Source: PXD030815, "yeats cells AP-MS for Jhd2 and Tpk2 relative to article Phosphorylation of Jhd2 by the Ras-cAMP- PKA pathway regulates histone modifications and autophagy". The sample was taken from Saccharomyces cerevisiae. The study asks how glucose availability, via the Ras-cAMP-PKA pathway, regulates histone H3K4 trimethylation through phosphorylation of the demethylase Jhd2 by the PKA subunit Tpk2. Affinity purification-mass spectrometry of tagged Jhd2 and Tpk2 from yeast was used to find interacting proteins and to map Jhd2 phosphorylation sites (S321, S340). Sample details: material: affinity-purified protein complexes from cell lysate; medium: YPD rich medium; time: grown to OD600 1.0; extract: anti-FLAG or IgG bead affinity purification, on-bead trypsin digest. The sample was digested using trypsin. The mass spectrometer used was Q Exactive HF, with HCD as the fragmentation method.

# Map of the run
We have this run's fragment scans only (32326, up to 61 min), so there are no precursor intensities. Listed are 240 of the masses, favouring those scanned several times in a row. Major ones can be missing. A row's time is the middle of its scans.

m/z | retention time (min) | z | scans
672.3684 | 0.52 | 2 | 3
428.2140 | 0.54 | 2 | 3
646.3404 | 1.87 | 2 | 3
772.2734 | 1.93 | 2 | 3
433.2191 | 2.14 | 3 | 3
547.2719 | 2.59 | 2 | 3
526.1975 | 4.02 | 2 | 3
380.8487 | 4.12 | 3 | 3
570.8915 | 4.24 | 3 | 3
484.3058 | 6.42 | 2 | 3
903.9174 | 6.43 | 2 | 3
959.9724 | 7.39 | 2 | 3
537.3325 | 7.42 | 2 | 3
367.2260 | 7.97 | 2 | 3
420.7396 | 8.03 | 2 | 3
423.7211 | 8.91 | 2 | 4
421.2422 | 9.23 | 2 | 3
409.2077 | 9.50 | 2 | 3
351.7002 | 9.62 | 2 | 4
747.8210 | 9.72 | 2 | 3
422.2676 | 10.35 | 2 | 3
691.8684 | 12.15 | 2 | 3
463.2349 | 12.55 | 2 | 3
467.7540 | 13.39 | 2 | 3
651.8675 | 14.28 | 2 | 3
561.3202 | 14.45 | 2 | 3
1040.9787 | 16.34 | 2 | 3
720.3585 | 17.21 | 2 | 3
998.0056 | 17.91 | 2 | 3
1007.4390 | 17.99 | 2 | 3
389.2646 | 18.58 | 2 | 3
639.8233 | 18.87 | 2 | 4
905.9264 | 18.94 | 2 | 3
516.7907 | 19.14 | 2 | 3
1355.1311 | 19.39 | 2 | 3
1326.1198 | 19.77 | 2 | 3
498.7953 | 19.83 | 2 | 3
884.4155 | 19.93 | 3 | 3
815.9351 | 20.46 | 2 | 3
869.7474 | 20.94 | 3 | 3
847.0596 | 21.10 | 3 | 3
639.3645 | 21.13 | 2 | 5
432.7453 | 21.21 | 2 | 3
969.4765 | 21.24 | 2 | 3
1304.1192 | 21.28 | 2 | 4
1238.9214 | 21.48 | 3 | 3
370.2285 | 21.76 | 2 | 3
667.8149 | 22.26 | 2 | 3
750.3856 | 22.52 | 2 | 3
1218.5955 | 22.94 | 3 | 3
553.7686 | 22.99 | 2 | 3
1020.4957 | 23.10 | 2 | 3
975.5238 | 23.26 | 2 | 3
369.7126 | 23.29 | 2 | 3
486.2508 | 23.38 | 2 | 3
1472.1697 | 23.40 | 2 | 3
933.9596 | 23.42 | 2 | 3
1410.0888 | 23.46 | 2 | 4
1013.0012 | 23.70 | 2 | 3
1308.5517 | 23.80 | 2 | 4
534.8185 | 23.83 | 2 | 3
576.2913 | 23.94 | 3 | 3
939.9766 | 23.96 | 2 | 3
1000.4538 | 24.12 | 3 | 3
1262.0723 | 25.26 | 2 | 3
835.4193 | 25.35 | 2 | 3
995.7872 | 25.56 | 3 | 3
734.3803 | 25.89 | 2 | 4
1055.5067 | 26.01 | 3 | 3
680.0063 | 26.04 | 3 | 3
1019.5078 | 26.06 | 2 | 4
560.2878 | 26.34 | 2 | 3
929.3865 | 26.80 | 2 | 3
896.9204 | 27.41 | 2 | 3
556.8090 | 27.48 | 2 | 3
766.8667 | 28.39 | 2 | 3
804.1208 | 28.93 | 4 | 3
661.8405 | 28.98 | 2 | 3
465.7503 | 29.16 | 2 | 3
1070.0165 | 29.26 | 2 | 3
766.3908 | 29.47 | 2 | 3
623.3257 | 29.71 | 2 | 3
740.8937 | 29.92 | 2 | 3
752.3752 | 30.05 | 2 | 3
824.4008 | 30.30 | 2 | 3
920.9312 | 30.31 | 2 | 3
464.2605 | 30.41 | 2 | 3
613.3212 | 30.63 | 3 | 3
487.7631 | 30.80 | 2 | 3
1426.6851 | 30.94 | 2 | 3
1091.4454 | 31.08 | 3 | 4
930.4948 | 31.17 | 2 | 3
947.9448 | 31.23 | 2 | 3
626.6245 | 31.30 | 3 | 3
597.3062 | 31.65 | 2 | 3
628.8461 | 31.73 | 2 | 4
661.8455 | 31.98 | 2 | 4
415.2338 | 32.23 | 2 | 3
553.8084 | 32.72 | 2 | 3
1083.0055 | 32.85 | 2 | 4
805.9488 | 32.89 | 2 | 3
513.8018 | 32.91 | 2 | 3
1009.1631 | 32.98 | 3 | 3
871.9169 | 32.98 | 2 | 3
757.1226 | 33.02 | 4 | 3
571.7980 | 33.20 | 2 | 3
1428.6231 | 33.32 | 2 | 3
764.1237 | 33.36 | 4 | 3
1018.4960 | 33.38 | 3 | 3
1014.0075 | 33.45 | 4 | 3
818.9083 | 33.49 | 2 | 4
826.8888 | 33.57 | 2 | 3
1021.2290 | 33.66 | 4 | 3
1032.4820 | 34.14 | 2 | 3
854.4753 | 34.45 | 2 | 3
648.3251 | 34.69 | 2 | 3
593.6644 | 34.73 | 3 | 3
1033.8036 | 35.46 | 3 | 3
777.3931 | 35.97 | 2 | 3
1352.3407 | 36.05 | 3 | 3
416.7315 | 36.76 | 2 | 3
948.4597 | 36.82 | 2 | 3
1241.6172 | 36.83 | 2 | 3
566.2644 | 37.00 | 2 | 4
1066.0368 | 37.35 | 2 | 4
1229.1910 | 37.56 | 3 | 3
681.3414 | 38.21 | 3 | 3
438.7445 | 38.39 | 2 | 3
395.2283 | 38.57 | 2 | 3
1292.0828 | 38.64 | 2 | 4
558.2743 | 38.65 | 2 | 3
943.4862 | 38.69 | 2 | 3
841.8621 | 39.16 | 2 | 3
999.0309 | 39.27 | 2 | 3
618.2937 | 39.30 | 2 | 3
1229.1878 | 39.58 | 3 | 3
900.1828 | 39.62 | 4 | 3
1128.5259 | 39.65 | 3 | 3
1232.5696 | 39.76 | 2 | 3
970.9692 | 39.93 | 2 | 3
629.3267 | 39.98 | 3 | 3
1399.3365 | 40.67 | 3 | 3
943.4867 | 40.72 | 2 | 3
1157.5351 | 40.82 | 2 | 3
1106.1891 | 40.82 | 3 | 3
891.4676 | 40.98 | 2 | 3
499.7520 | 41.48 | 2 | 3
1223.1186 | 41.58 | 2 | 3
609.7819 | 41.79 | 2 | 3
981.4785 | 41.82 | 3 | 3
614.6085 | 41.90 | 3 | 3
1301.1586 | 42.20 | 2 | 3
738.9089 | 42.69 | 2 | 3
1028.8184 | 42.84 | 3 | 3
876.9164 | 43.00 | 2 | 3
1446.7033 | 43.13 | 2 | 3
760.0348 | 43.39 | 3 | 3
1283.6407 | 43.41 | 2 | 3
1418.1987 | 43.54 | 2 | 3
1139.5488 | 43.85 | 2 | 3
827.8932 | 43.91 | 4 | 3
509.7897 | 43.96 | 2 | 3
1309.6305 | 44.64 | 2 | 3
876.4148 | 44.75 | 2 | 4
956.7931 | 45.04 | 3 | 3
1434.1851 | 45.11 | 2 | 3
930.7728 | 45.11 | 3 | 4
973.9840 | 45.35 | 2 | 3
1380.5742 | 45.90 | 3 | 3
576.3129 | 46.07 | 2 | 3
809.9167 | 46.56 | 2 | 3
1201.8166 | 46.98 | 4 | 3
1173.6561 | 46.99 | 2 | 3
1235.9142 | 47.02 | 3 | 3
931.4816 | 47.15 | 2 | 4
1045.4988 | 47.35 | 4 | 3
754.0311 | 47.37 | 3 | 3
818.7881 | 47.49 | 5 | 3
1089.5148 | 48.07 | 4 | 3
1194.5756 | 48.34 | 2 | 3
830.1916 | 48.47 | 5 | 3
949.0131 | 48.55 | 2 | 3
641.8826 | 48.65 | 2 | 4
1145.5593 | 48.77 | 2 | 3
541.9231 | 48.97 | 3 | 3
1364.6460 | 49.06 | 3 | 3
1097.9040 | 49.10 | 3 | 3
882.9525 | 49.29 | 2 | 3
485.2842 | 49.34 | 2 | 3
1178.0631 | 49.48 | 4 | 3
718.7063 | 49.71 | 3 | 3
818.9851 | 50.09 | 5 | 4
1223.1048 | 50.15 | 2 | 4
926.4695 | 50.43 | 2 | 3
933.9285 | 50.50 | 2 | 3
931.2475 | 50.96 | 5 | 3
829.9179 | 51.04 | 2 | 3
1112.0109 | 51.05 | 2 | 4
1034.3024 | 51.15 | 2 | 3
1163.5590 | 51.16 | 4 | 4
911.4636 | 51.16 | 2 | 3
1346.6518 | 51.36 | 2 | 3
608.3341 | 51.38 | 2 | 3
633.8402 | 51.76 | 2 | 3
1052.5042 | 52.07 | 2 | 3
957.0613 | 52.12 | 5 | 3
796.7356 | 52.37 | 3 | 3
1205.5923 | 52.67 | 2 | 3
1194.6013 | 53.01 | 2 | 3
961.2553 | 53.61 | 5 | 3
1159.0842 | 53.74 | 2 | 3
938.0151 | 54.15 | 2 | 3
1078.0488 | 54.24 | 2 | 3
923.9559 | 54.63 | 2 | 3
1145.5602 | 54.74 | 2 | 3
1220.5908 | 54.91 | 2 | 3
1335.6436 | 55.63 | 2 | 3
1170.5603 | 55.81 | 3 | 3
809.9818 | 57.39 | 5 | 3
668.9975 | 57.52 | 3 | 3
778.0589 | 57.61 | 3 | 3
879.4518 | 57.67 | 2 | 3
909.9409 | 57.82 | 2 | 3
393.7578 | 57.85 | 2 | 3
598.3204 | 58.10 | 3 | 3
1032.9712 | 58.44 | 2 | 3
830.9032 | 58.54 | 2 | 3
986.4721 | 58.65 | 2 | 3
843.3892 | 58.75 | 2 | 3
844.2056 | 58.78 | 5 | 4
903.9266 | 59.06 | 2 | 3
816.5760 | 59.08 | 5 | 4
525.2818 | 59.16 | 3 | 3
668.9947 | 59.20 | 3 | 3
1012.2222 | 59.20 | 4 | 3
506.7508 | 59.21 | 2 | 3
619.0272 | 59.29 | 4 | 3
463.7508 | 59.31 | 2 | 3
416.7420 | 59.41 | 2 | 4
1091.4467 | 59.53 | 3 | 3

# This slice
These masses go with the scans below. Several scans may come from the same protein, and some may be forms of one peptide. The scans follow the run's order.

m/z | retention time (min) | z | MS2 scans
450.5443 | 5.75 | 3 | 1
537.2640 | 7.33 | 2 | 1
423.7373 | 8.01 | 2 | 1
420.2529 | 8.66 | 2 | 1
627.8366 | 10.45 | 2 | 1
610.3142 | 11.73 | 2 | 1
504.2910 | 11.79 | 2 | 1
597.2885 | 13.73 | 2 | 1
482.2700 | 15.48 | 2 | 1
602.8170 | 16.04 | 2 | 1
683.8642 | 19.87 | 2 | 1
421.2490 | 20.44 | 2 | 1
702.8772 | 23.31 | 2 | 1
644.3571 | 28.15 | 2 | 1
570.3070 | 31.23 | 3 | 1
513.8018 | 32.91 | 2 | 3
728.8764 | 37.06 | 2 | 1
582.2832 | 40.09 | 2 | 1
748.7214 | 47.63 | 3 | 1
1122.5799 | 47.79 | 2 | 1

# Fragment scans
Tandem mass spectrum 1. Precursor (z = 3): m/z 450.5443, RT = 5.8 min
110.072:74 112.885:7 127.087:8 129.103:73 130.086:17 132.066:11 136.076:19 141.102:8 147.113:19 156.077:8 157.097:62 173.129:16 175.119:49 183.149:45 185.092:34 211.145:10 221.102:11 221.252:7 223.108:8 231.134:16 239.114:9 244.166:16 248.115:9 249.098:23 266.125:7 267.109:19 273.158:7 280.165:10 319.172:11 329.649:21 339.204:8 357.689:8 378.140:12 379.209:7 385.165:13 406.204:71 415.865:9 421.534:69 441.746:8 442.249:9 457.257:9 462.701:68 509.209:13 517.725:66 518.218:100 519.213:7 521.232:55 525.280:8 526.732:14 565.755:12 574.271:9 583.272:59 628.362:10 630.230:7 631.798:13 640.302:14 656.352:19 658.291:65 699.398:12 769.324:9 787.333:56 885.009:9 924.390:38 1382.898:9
Best candidate: SPIQHEHDSGSR (0.99)
Annotation:
| m/z | ion |
|---|---|
| 110.072 | immonium H |
| 157.097 | a2 |
| 175.119 | y1 |
| 183.149 | int. PI-CO |
| 185.092 | b2 |
| 211.145 | int. PI |
| 239.114 | int. HE-CO |
| 249.098 | int. HE-H2O |
| 266.125 | int. QH |
| 267.109 | int. HE |
| 280.165 | b3-H2O |
| 319.172 | y3 |
| 329.649 | y6++ |
| 339.204 | int. PIQ |
| 379.209 | int. IQH |
| 385.165 | y7-H2O++ |
| 406.204 | y4 |
| 421.534 | y11+++ |
| 462.701 | y8++ |
| 517.725 | y9-H2O++ |
| 518.218 | y9-NH3++ |
| 521.232 | y5 |
| 526.732 | y9++ |
| 574.271 | y10-H2O++ |
| 583.272 | y10++ |
| 631.798 | y11++ |
| 658.291 | y6 |
| 769.324 | y7-H2O |
| 787.333 | y7 |
| 924.390 | y8 |

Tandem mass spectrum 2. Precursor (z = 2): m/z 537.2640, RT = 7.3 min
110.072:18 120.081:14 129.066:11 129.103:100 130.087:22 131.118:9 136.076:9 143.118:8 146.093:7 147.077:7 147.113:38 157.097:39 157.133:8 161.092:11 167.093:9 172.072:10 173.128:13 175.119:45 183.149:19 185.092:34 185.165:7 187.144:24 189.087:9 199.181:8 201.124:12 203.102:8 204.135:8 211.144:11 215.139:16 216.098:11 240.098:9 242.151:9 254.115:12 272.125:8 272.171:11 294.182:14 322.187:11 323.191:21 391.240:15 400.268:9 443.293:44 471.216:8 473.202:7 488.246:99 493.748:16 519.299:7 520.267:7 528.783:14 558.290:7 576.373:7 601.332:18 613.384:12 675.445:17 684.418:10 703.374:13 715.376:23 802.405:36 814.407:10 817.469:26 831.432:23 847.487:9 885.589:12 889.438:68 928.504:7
Best candidate: SPSSNIPTDR (0.99)
Annotation:
| m/z | ion |
|---|---|
| 157.097 | a2 |
| 175.119 | y1 |
| 185.092 | b2 |
| 254.115 | b3-H2O |
| 272.125 | b3 |
| 471.216 | y4-NH3 |
| 473.202 | b5 |
| 488.246 | y4 |
| 493.748 | y9++ |
| 601.332 | y5 |
| 715.376 | y6 |
| 802.405 | y7 |
| 889.438 | y8 |

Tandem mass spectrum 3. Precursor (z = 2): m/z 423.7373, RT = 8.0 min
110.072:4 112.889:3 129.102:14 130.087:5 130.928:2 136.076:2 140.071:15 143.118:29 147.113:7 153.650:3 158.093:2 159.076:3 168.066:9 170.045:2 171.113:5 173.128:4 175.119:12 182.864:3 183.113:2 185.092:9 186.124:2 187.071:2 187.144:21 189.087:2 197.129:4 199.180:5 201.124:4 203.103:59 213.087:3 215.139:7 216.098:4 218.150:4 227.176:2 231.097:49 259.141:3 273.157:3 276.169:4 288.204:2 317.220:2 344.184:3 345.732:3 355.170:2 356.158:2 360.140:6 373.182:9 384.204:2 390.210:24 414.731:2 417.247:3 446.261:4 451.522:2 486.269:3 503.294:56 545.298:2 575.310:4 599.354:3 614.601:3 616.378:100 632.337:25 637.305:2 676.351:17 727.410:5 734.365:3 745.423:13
Best candidate: TEIINTR (0.99)
Annotation:
| m/z | ion |
|---|---|
| 158.093 | y1-NH3 |
| 175.119 | y1 |
| 199.180 | int. II-CO |
| 203.103 | a2 |
| 213.087 | b2-H2O |
| 216.098 | int. NT |
| 227.176 | int. II |
| 231.097 | b2 |
| 259.141 | y2-NH3 |
| 276.169 | y2 |
| 344.184 | b3 |
| 373.182 | y3-NH3 |
| 390.210 | y3 |
| 414.731 | precursor-H2O++ |
| 486.269 | y4-NH3 |
| 503.294 | y4 |
| 599.354 | y5-NH3 |
| 616.378 | y5 |
| 727.410 | y6-H2O |
| 745.423 | y6 |

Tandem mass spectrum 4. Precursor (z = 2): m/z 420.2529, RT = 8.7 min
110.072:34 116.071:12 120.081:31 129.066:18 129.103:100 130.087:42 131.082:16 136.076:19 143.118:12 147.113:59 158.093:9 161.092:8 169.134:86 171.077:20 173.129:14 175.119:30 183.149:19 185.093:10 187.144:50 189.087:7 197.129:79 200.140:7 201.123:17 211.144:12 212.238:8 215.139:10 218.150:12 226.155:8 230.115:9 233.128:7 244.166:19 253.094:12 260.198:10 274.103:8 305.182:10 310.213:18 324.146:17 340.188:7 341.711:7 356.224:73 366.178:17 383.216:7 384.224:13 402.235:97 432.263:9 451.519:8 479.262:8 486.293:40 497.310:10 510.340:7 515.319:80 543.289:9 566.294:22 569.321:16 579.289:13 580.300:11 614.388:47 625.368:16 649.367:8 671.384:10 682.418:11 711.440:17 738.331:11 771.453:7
Best candidate: GAPVIPSAK (0.99)
Annotation:
| m/z | ion |
|---|---|
| 129.066 | b2 |
| 129.103 | y1-H2O |
| 130.087 | y1-NH3 |
| 147.113 | y1 |
| 200.140 | y2-H2O |
| 201.123 | y2-NH3 |
| 218.150 | y2 |
| 305.182 | y3 |
| 310.213 | int. PVI |
| 356.224 | y7++ |
| 384.224 | y4-H2O |
| 402.235 | y4 |
| 497.310 | y5-H2O |
| 515.319 | y5 |
| 614.388 | y6 |
| 711.440 | y7 |

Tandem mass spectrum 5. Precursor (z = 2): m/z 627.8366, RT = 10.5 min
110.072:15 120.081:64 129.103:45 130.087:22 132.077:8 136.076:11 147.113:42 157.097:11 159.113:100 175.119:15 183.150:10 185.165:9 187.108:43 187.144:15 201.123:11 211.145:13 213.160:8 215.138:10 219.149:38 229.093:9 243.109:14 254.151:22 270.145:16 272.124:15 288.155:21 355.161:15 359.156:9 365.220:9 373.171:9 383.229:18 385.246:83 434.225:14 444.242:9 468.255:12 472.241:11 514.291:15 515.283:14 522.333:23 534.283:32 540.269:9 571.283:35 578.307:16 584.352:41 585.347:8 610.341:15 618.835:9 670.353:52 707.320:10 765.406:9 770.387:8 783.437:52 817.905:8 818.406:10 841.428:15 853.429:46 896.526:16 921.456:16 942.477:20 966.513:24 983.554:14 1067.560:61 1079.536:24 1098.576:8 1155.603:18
Best candidate: VGDSLIVHDATK (0.99)
Annotation:
| m/z | ion |
|---|---|
| 110.072 | immonium H |
| 129.103 | a2 |
| 130.087 | y1-NH3 |
| 147.113 | y1 |
| 157.097 | b2 |
| 272.124 | b3 |
| 359.156 | b4 |
| 373.171 | int. GDSL |
| 434.225 | y4 |
| 472.241 | b5 |
| 571.283 | y5 |
| 578.307 | y11++ |
| 618.835 | precursor-H2O++ |
| 670.353 | y6 |
| 783.437 | y7 |
| 896.526 | y8 |
| 983.554 | y9 |
| 1098.576 | y10 |
| 1155.603 | y11 |

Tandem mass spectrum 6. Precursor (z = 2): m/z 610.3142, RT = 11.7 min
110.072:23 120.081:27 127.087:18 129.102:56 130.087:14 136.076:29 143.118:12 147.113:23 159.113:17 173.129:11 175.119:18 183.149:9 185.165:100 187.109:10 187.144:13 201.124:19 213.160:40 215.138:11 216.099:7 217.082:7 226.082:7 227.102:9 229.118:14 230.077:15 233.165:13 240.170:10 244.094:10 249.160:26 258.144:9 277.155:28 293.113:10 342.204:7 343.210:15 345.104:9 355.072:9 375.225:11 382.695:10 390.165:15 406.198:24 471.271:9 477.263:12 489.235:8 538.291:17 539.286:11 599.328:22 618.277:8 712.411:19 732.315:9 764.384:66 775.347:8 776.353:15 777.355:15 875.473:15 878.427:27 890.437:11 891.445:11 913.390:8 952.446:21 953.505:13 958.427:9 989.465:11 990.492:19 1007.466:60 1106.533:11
Best candidate: LVENPEYVEK (0.99)
Annotation:
| m/z | ion |
|---|---|
| 129.102 | y1-H2O |
| 130.087 | y1-NH3 |
| 136.076 | immonium Y |
| 147.113 | y1 |
| 185.165 | a2 |
| 213.160 | b2 |
| 258.144 | y2-H2O |
| 342.204 | b3 |
| 375.225 | y3 |
| 382.695 | y6++ |
| 390.165 | int. PEY |
| 489.235 | int. PEYV |
| 538.291 | y4 |
| 618.277 | int. PEYVE |
| 764.384 | y6 |
| 878.427 | y7 |
| 989.465 | y8-H2O |
| 1007.466 | y8 |
| 1106.533 | y9 |

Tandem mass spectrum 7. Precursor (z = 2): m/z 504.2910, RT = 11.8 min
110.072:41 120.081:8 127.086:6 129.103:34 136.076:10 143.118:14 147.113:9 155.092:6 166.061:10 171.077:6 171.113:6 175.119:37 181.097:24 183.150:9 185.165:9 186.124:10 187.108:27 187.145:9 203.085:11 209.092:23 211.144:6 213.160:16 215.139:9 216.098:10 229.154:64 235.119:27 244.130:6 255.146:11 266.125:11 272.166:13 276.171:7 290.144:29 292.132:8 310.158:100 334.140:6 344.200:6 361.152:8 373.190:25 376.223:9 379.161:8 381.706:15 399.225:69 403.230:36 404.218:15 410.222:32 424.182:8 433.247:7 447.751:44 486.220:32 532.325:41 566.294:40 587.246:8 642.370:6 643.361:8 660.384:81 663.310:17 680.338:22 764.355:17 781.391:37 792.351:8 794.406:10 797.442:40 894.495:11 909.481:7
Best candidate: IPHQFLPR (0.99)
Annotation:
| m/z | ion |
|---|---|
| 110.072 | immonium H |
| 120.081 | immonium F |
| 175.119 | y1 |
| 183.150 | a2 |
| 211.144 | b2 |
| 255.146 | y2-NH3 |
| 399.225 | y6++ |
| 447.751 | y7++ |
| 532.325 | y4 |
| 643.361 | y5-NH3 |
| 660.384 | y5 |
| 797.442 | y6 |
| 894.495 | y7 |

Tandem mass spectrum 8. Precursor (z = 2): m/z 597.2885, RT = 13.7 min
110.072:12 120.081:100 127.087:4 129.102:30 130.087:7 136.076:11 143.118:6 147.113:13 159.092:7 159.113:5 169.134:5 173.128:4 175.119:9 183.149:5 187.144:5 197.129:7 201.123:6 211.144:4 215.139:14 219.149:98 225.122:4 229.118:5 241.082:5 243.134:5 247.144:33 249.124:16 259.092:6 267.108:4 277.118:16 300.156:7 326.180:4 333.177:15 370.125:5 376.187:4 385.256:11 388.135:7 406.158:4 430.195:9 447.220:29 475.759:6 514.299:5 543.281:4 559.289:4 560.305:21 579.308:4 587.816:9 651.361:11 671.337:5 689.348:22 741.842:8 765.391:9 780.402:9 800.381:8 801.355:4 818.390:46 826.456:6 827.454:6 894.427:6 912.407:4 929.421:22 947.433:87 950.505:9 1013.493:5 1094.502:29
Best candidate: VFEEEINGEK (0.99)
Annotation:
| m/z | ion |
|---|---|
| 120.081 | immonium F |
| 129.102 | y1-H2O |
| 130.087 | y1-NH3 |
| 147.113 | y1 |
| 215.139 | int. EI-CO |
| 219.149 | a2 |
| 225.122 | int. EI-H2O |
| 241.082 | int. EE-H2O |
| 243.134 | int. EI |
| 247.144 | b2 |
| 249.124 | int. FE-CO |
| 259.092 | int. EE |
| 277.118 | int. FE |
| 333.177 | y3 |
| 370.125 | int. EEE-H2O |
| 376.187 | b3 |
| 388.135 | int. EEE |
| 430.195 | y4-NH3 |
| 447.220 | y4 |
| 543.281 | y5-NH3 |
| 560.305 | y5 |
| 671.337 | y6-H2O |
| 689.348 | y6 |
| 800.381 | y7-H2O |
| 818.390 | y7 |
| 929.421 | y8-H2O |
| 947.433 | y8 |
| 1094.502 | y9 |

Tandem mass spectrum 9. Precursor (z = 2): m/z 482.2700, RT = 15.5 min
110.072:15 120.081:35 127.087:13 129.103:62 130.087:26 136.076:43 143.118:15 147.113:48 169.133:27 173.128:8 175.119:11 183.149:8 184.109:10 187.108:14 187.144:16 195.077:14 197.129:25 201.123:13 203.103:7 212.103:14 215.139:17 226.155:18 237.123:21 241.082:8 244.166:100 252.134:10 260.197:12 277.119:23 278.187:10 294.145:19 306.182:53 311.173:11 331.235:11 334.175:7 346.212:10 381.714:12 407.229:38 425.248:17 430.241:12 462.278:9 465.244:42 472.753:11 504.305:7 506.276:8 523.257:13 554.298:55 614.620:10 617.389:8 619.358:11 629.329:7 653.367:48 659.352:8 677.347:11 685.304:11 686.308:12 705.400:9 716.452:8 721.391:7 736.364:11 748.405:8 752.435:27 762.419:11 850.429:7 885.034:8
Best candidate: NPVVFYPK (0.99)
Annotation:
| m/z | ion |
|---|---|
| 120.081 | immonium F |
| 129.103 | y1-H2O |
| 130.087 | y1-NH3 |
| 136.076 | immonium Y |
| 147.113 | y1 |
| 169.133 | int. PV-CO |
| 184.109 | a2 |
| 195.077 | b2-NH3 |
| 197.129 | int. PV |
| 212.103 | b2 |
| 226.155 | y2-H2O |
| 244.166 | y2 |
| 294.145 | b3-NH3 |
| 311.173 | b3 |
| 346.212 | int. VVF |
| 407.229 | y3 |
| 425.248 | y7++ |
| 554.298 | y4 |
| 653.367 | y5 |
| 752.435 | y6 |

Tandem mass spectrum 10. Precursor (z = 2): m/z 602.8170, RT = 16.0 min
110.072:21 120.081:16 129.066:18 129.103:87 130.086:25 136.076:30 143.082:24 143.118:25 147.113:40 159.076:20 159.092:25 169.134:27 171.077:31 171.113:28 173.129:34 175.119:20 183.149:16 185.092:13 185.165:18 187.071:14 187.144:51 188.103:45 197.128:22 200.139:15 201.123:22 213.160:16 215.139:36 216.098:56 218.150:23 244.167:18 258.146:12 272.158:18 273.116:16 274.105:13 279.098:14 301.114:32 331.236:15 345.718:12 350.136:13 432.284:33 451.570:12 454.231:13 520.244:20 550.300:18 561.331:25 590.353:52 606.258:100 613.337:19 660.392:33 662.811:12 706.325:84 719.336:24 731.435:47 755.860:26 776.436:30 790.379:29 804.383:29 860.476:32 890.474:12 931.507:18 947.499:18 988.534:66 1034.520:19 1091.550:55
Best candidate: IGSGNWGTTIAK (0.99)
Annotation:
| m/z | ion |
|---|---|
| 129.103 | y1-H2O |
| 130.086 | y1-NH3 |
| 143.118 | a2 |
| 147.113 | y1 |
| 159.092 | immonium W |
| 171.113 | b2 |
| 200.139 | y2-H2O |
| 201.123 | y2-NH3 |
| 218.150 | y2 |
| 258.146 | b3 |
| 331.236 | y3 |
| 432.284 | y4 |
| 590.353 | y6 |
| 776.436 | y7 |
| 890.474 | y8 |
| 947.499 | y9 |
| 1034.520 | y10 |
| 1091.550 | y11 |

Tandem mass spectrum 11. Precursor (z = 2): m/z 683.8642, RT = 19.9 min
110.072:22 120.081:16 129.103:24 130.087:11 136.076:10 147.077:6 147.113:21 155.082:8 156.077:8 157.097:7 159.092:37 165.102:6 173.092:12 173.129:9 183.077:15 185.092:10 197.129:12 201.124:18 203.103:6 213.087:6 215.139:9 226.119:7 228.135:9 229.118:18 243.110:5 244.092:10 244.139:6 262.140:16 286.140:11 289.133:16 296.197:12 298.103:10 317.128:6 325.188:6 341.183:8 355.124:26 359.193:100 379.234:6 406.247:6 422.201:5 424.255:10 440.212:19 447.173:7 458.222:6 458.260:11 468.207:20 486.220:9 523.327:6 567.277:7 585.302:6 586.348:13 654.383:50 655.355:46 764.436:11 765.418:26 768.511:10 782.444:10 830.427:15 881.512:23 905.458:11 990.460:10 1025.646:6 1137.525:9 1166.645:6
Best candidate: EADGLVQPVVPDK (0.99)
Annotation:
| m/z | ion |
|---|---|
| 129.103 | y1-H2O |
| 130.087 | y1-NH3 |
| 147.113 | y1 |
| 173.092 | a2 |
| 183.077 | b2-H2O |
| 185.092 | int. PD-CO |
| 197.129 | int. PV |
| 213.087 | int. PD |
| 226.119 | int. QP |
| 228.135 | int. VQ |
| 244.092 | int. ADG |
| 262.140 | y2 |
| 286.140 | int. DGL |
| 296.197 | int. PVV |
| 298.103 | b3-H2O |
| 325.188 | int. VQP |
| 341.183 | y3-H2O |
| 355.124 | b4-H2O |
| 359.193 | y3 |
| 424.255 | int. VQPV |
| 458.260 | y4 |
| 468.207 | b5-H2O |
| 486.220 | b5 |
| 567.277 | b6-H2O |
| 654.383 | y6 |
| 764.436 | y7-H2O |
| 765.418 | y7-NH3 |
| 782.444 | y7 |
| 881.512 | y8 |
| 1166.645 | y11 |

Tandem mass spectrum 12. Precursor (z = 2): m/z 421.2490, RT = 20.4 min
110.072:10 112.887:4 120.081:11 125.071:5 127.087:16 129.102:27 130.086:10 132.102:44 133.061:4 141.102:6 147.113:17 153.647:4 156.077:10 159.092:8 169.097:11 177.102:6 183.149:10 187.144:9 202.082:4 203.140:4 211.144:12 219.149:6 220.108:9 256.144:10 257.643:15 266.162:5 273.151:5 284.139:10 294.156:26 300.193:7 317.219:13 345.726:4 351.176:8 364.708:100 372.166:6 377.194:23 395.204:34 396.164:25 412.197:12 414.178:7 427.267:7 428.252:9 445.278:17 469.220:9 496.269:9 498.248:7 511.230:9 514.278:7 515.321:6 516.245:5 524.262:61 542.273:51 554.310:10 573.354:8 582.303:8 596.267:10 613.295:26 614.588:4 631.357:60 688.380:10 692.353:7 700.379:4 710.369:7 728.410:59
Best candidate: LPWQGLK (0.99)
Annotation:
| m/z | ion |
|---|---|
| 129.102 | y1-H2O |
| 130.086 | y1-NH3 |
| 147.113 | y1 |
| 159.092 | immonium W |
| 183.149 | a2 |
| 211.144 | b2 |
| 300.193 | y3-NH3 |
| 317.219 | y3 |
| 364.708 | y6++ |
| 372.166 | int. WQG |
| 412.197 | int. PWQ |
| 427.267 | y4-H2O |
| 428.252 | y4-NH3 |
| 445.278 | y4 |
| 469.220 | int. PWQG |
| 554.310 | a5 |
| 582.303 | b5 |
| 631.357 | y5 |
| 728.410 | y6 |

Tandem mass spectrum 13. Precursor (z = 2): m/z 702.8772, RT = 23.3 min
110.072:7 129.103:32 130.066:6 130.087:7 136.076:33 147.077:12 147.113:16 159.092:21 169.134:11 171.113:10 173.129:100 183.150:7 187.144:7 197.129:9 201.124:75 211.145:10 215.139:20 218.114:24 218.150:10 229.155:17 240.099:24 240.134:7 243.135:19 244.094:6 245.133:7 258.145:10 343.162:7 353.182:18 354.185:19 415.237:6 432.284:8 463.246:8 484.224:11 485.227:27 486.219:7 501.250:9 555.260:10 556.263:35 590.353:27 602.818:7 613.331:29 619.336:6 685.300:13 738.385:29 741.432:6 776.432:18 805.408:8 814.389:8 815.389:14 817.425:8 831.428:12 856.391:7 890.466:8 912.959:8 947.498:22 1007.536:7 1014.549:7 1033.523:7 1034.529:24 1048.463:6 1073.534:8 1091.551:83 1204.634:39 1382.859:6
Against scan 10, the neutral mass is about 200.12 Da heavier. Recurring here: scan 10's y1, y2, y4, y6, y7, y9, y10 and y11.
Best candidate: TVIGSGNWGTTIAK (0.99)
Annotation:
| m/z | ion |
|---|---|
| 129.103 | y1-H2O |
| 130.087 | y1-NH3 |
| 147.113 | y1 |
| 159.092 | immonium W |
| 171.113 | int. IG |
| 173.129 | a2 |
| 187.144 | int. TI-CO |
| 197.129 | int. TI-H2O |
| 201.124 | b2 |
| 215.139 | int. TI |
| 218.150 | y2 |
| 240.134 | int. IGS-H2O |
| 258.145 | int. IGS |
| 432.284 | y4 |
| 590.353 | y6 |
| 602.818 | y12++ |
| 776.432 | y7 |
| 947.498 | y9 |
| 1034.529 | y10 |
| 1073.534 | y11-H2O |
| 1091.551 | y11 |
| 1204.634 | y12 |

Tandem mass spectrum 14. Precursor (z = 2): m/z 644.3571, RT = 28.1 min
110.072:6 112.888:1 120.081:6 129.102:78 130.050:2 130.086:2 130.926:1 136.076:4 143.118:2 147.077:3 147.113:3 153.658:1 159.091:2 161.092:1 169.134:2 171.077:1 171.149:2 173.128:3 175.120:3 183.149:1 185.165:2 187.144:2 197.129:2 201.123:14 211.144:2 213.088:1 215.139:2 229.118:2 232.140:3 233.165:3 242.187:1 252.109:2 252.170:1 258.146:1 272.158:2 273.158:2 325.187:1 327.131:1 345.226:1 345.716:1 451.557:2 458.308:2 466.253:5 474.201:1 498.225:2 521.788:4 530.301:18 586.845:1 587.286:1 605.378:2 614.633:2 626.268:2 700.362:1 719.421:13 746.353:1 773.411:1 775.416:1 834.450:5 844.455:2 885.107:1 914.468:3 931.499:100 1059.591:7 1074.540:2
Best candidate: DIKPDNFLIGR (0.99)
Annotation:
| m/z | ion |
|---|---|
| 120.081 | immonium F |
| 175.120 | y1 |
| 201.123 | a2 |
| 213.088 | int. PD |
| 229.118 | b2 |
| 232.140 | y2 |
| 242.187 | int. IK |
| 327.131 | int. PDN |
| 345.226 | y3 |
| 458.308 | y4 |
| 466.253 | y8++ |
| 474.201 | int. PDNF |
| 521.788 | y9-NH3++ |
| 530.301 | y9++ |
| 586.845 | y10++ |
| 587.286 | int. PDNFL |
| 605.378 | y5 |
| 700.362 | int. PDNFLI |
| 719.421 | y6 |
| 834.450 | y7 |
| 914.468 | y8-NH3 |
| 931.499 | y8 |
| 1059.591 | y9 |

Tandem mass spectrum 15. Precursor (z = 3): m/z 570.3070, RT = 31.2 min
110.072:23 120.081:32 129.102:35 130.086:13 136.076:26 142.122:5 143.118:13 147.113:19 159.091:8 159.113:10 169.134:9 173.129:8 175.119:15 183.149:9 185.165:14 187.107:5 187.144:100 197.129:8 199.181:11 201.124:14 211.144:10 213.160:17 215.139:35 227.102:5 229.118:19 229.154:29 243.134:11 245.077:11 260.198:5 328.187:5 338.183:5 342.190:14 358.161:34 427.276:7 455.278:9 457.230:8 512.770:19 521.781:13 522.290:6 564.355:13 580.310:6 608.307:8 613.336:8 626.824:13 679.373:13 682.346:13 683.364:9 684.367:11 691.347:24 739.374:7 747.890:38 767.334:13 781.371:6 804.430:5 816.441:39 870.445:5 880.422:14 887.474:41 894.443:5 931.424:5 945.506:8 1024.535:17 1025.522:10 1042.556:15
Best candidate: TLIEDLHAHDLIYR (0.99)
Annotation:
| m/z | ion |
|---|---|
| 110.072 | immonium H |
| 136.076 | immonium Y |
| 175.119 | y1 |
| 187.144 | a2 |
| 197.129 | b2-H2O |
| 201.124 | int. DL-CO |
| 215.139 | b2 |
| 229.118 | int. DL |
| 243.134 | int. IE |
| 245.077 | int. ED |
| 338.183 | y2 |
| 358.161 | int. IED |
| 512.770 | y8++ |
| 564.355 | y4 |
| 626.824 | y10++ |
| 679.373 | y5 |
| 682.346 | y11-H2O++ |
| 691.347 | y11++ |
| 739.374 | y12-NH3++ |
| 747.890 | y12++ |
| 804.430 | y13++ |
| 816.441 | y6 |
| 870.445 | y7-NH3 |
| 887.474 | y7 |
| 1024.535 | y8 |

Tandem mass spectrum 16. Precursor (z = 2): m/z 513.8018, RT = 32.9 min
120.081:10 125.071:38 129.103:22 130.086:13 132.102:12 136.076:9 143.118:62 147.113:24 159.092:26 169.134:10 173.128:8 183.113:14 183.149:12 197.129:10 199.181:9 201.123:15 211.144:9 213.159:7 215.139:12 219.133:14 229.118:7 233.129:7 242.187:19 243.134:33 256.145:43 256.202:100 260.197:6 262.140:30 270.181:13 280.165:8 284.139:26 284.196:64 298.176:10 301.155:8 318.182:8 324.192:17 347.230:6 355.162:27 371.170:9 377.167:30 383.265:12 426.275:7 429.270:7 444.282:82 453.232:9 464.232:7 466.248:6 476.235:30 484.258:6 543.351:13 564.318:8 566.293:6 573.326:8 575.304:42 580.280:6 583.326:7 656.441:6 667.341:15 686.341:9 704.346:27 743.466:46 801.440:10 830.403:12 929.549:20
Best candidate: PWSIVPSIK (0.99)
Annotation:
| m/z | ion |
|---|---|
| 129.103 | y1-H2O |
| 130.086 | y1-NH3 |
| 147.113 | y1 |
| 159.092 | immonium W |
| 242.187 | y2-H2O |
| 256.145 | a2 |
| 260.197 | y2 |
| 280.165 | int. PSI-H2O |
| 284.139 | b2 |
| 298.176 | int. PSI |
| 347.230 | y3 |
| 371.170 | b3 |
| 426.275 | y4-H2O |
| 444.282 | y4 |
| 466.248 | b4-H2O |
| 484.258 | b4 |
| 543.351 | y5 |
| 583.326 | b5 |
| 656.441 | y6 |
| 743.466 | y7 |
| 929.549 | y8 |

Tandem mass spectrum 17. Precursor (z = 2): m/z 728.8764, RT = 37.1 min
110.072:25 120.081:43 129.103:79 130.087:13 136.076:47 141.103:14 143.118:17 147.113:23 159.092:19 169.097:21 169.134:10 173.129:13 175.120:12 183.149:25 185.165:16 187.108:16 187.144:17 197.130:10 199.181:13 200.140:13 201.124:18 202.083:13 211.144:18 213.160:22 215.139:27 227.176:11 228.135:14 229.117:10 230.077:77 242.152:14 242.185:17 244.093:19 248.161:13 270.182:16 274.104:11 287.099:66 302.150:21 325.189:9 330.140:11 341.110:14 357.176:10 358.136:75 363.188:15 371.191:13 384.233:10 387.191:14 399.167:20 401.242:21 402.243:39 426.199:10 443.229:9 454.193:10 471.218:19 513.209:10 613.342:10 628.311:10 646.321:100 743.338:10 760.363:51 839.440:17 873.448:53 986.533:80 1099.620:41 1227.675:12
Best candidate: NDGAIIINPWDTK (0.99)
Annotation:
| m/z | ion |
|---|---|
| 129.103 | y1-H2O |
| 130.087 | y1-NH3 |
| 147.113 | y1 |
| 159.092 | immonium W |
| 199.181 | int. II-CO |
| 200.140 | int. IN-CO |
| 202.083 | a2 |
| 227.176 | int. II |
| 228.135 | int. IN |
| 230.077 | b2 |
| 242.152 | int. GAI |
| 244.093 | int. DGA |
| 248.161 | y2 |
| 287.099 | b3 |
| 325.189 | int. INP |
| 330.140 | a4 |
| 341.110 | b4-NH3 |
| 357.176 | int. DGAI |
| 358.136 | b4 |
| 363.188 | y3 |
| 399.167 | int. PWD |
| 443.229 | a5 |
| 454.193 | b5-NH3 |
| 471.218 | b5 |
| 513.209 | int. NPWD |
| 628.311 | y5-H2O |
| 646.321 | y5 |
| 743.338 | y6-NH3 |
| 760.363 | y6 |
| 873.448 | y7 |
| 986.533 | y8 |
| 1099.620 | y9 |
| 1227.675 | y11 |

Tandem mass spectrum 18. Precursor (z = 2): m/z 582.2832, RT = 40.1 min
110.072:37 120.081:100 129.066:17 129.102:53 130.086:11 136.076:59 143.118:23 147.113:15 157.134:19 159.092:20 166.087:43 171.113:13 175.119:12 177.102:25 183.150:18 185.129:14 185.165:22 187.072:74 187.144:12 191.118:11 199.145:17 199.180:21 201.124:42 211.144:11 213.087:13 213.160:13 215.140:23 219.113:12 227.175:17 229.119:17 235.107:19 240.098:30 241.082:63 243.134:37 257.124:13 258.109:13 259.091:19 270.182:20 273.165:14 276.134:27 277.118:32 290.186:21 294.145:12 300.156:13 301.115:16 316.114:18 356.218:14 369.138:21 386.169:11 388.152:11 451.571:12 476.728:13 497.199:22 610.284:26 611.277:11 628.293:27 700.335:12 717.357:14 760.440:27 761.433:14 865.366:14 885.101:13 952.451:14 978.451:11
Best candidate: EEQQLLEQF (0.99)
Annotation:
| m/z | ion |
|---|---|
| 120.081 | immonium F |
| 166.087 | y1 |
| 241.082 | b2-H2O |
| 259.091 | b2 |
| 276.134 | y2-H2O |
| 277.118 | y2-NH3 |
| 294.145 | y2 |
| 356.218 | int. LLE |
| 369.138 | b3-H2O |
| 386.169 | int. EQQ |
| 497.199 | b4-H2O |
| 610.284 | b5-H2O |
| 611.277 | b5-NH3 |
| 628.293 | b5 |

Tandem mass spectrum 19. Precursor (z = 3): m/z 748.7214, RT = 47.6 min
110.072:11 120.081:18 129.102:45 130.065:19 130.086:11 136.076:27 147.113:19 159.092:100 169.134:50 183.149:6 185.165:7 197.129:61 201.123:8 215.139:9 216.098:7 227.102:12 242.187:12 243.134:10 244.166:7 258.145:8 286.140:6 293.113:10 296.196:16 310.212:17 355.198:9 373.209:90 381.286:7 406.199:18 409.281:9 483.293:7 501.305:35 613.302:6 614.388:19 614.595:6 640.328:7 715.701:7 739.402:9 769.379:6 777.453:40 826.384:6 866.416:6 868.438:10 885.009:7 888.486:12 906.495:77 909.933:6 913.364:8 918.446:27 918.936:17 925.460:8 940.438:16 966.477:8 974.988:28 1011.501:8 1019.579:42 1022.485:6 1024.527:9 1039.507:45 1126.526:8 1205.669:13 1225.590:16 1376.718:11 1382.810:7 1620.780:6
Best candidate: VPVLSQDEGNWLEYLKPEK (0.98)
Annotation:
| m/z | ion |
|---|---|
| 129.102 | y1-H2O |
| 130.086 | y1-NH3 |
| 136.076 | immonium Y |
| 147.113 | y1 |
| 159.092 | immonium W |
| 169.134 | a2 |
| 197.129 | b2 |
| 201.123 | int. LS |
| 215.139 | int. LE-CO |
| 216.098 | int. SQ |
| 227.102 | int. PE |
| 242.187 | int. LK |
| 243.134 | int. LE |
| 258.145 | y2-H2O |
| 293.113 | int. EY |
| 296.196 | b3 |
| 310.212 | int. PVL |
| 355.198 | y3-H2O |
| 373.209 | y3 |
| 381.286 | a4 |
| 406.199 | int. LEY |
| 409.281 | b4 |
| 483.293 | y4-H2O |
| 501.305 | y4 |
| 614.388 | y5 |
| 640.328 | int. PVLSQD |
| 715.701 | y18+++ |
| 739.402 | b7 |
| 777.453 | y6 |
| 866.416 | y14-NH3++ |
| 868.438 | b8 |
| 888.486 | y7-H2O |
| 906.495 | y7 |
| 909.933 | y15-NH3++ |
| 918.446 | y15++ |
| 925.460 | b9 |
| 966.477 | y16-NH3++ |
| 974.988 | y16++ |
| 1019.579 | y8 |
| 1022.485 | b10-NH3 |
| 1024.527 | y17++ |
| 1039.507 | b10 |
| 1205.669 | y9 |
| 1225.590 | b11 |
| 1376.718 | y11 |
| 1620.780 | y13 |

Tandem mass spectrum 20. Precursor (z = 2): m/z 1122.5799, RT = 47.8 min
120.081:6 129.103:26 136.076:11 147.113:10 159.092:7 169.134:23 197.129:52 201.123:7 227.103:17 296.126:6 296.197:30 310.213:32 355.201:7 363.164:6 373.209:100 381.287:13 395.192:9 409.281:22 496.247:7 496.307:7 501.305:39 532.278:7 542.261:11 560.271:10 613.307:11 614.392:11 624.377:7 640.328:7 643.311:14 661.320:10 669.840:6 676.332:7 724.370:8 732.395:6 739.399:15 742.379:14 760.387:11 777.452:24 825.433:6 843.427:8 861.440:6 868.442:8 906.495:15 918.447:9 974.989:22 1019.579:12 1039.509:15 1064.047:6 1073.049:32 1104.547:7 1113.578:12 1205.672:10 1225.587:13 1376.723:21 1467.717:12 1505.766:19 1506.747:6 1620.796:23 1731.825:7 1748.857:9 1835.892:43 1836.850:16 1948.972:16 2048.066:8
The same neutral mass as scan 19, at another charge and at about the same time. Recurring here: that scan's y5, y6, y7, y8, y11, y13, y15++ and y16++.
Best candidate: VPVLSQDEGNWLEYLKPEK (0.99)
Annotation:
| m/z | ion |
|---|---|
| 129.103 | y1-H2O |
| 136.076 | immonium Y |
| 147.113 | y1 |
| 159.092 | immonium W |
| 169.134 | a2 |
| 197.129 | b2 |
| 201.123 | int. LS |
| 227.103 | int. PE |
| 296.197 | b3 |
| 310.213 | int. PVL |
| 355.201 | y3-H2O |
| 373.209 | y3 |
| 381.287 | a4 |
| 409.281 | b4 |
| 501.305 | y4 |
| 614.392 | y5 |
| 624.377 | b6 |
| 640.328 | int. PVLSQD |
| 739.399 | b7 |
| 777.452 | y6 |
| 868.442 | b8 |
| 906.495 | y7 |
| 918.447 | y15++ |
| 974.989 | y16++ |
| 1019.579 | y8 |
| 1039.509 | b10 |
| 1064.047 | y18-H2O++ |
| 1073.049 | y18++ |
| 1113.578 | precursor-H2O++ |
| 1225.587 | b11 |
| 1376.723 | y11 |
| 1467.717 | b13 |
| 1505.766 | y12 |
| 1620.796 | y13 |
| 1731.825 | y14-NH3 |
| 1748.857 | y14 |
| 1835.892 | y15 |
| 1948.972 | y16 |

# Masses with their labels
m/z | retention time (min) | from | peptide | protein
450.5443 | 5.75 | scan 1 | SPIQHEHDSGSR | TSL1
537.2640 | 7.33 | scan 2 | SPSSNIPTDR | TSL1
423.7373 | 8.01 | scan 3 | TEIINTR | GPD1
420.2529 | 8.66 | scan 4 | GAPVIPSAK | PRT1
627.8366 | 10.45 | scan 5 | VGDSLIVHDATK | PRT1
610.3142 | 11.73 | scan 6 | LVENPEYVEK | TSL1
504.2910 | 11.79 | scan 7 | IPHQFLPR | GPD1
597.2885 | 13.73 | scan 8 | VFEEEINGEK | GPD1
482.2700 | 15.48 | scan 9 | NPVVFYPK | NNR1
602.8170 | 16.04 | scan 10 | IGSGNWGTTIAK | GPD1 (or a close relative)
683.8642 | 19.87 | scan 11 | EADGLVQPVVPDK | ARB1
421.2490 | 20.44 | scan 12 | LPWQGLK | YCK2 (or a close relative)
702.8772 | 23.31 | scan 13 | TVIGSGNWGTTIAK | GPD1 (or a close relative)
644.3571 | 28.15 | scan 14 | DIKPDNFLIGR | YCK2 (or a close relative)
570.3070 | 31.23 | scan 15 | TLIEDLHAHDLIYR | YCK2 (or a close relative)
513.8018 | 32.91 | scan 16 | PWSIVPSIK | TSL1
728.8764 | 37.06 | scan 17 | NDGAIIINPWDTK | TSL1
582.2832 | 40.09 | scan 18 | EEQQLLEQF | POB3
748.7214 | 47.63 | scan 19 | VPVLSQDEGNWLEYLKPEK | NNR1
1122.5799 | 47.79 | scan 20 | VPVLSQDEGNWLEYLKPEK | NNR1

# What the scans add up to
- Scans 1, 2, 6, 16 and 17: 5 peptides of Trehalose synthase complex regulatory subunit TSL1 (TSL1, P38427). These scans cover residues 135-144, 147-158, 345-353, 630-639 and 741-753 of its 1098 residues.
- Scans 3, 7, 8, 10 and 13: 5 peptides of Glycerol-3-phosphate dehydrogenase [NAD(+)] 1 (GPD1, Q00055). These scans cover residues 38-51, 72-81, 83-89 and 125-132 of its 391 residues. 2 of the peptides could also come from a close relative.
- Scans 4 and 5: 2 peptides of Eukaryotic translation initiation factor 3 subunit B (PRT1, P06103). These scans cover residues 83-91 and 352-363 of its 763 residues.
- Scans 9, 19 and 20: 2 peptides of NAD(P)H-hydrate epimerase (NNR1, P40165). These scans cover residues 87-94 and 114-132 of its 246 residues.
- Scans 12, 14 and 15: 3 peptides of Casein kinase I homolog 2 (YCK2, P23292). These scans cover residues 181-205 and 280-286 of its 546 residues. Each could also come from a close relative.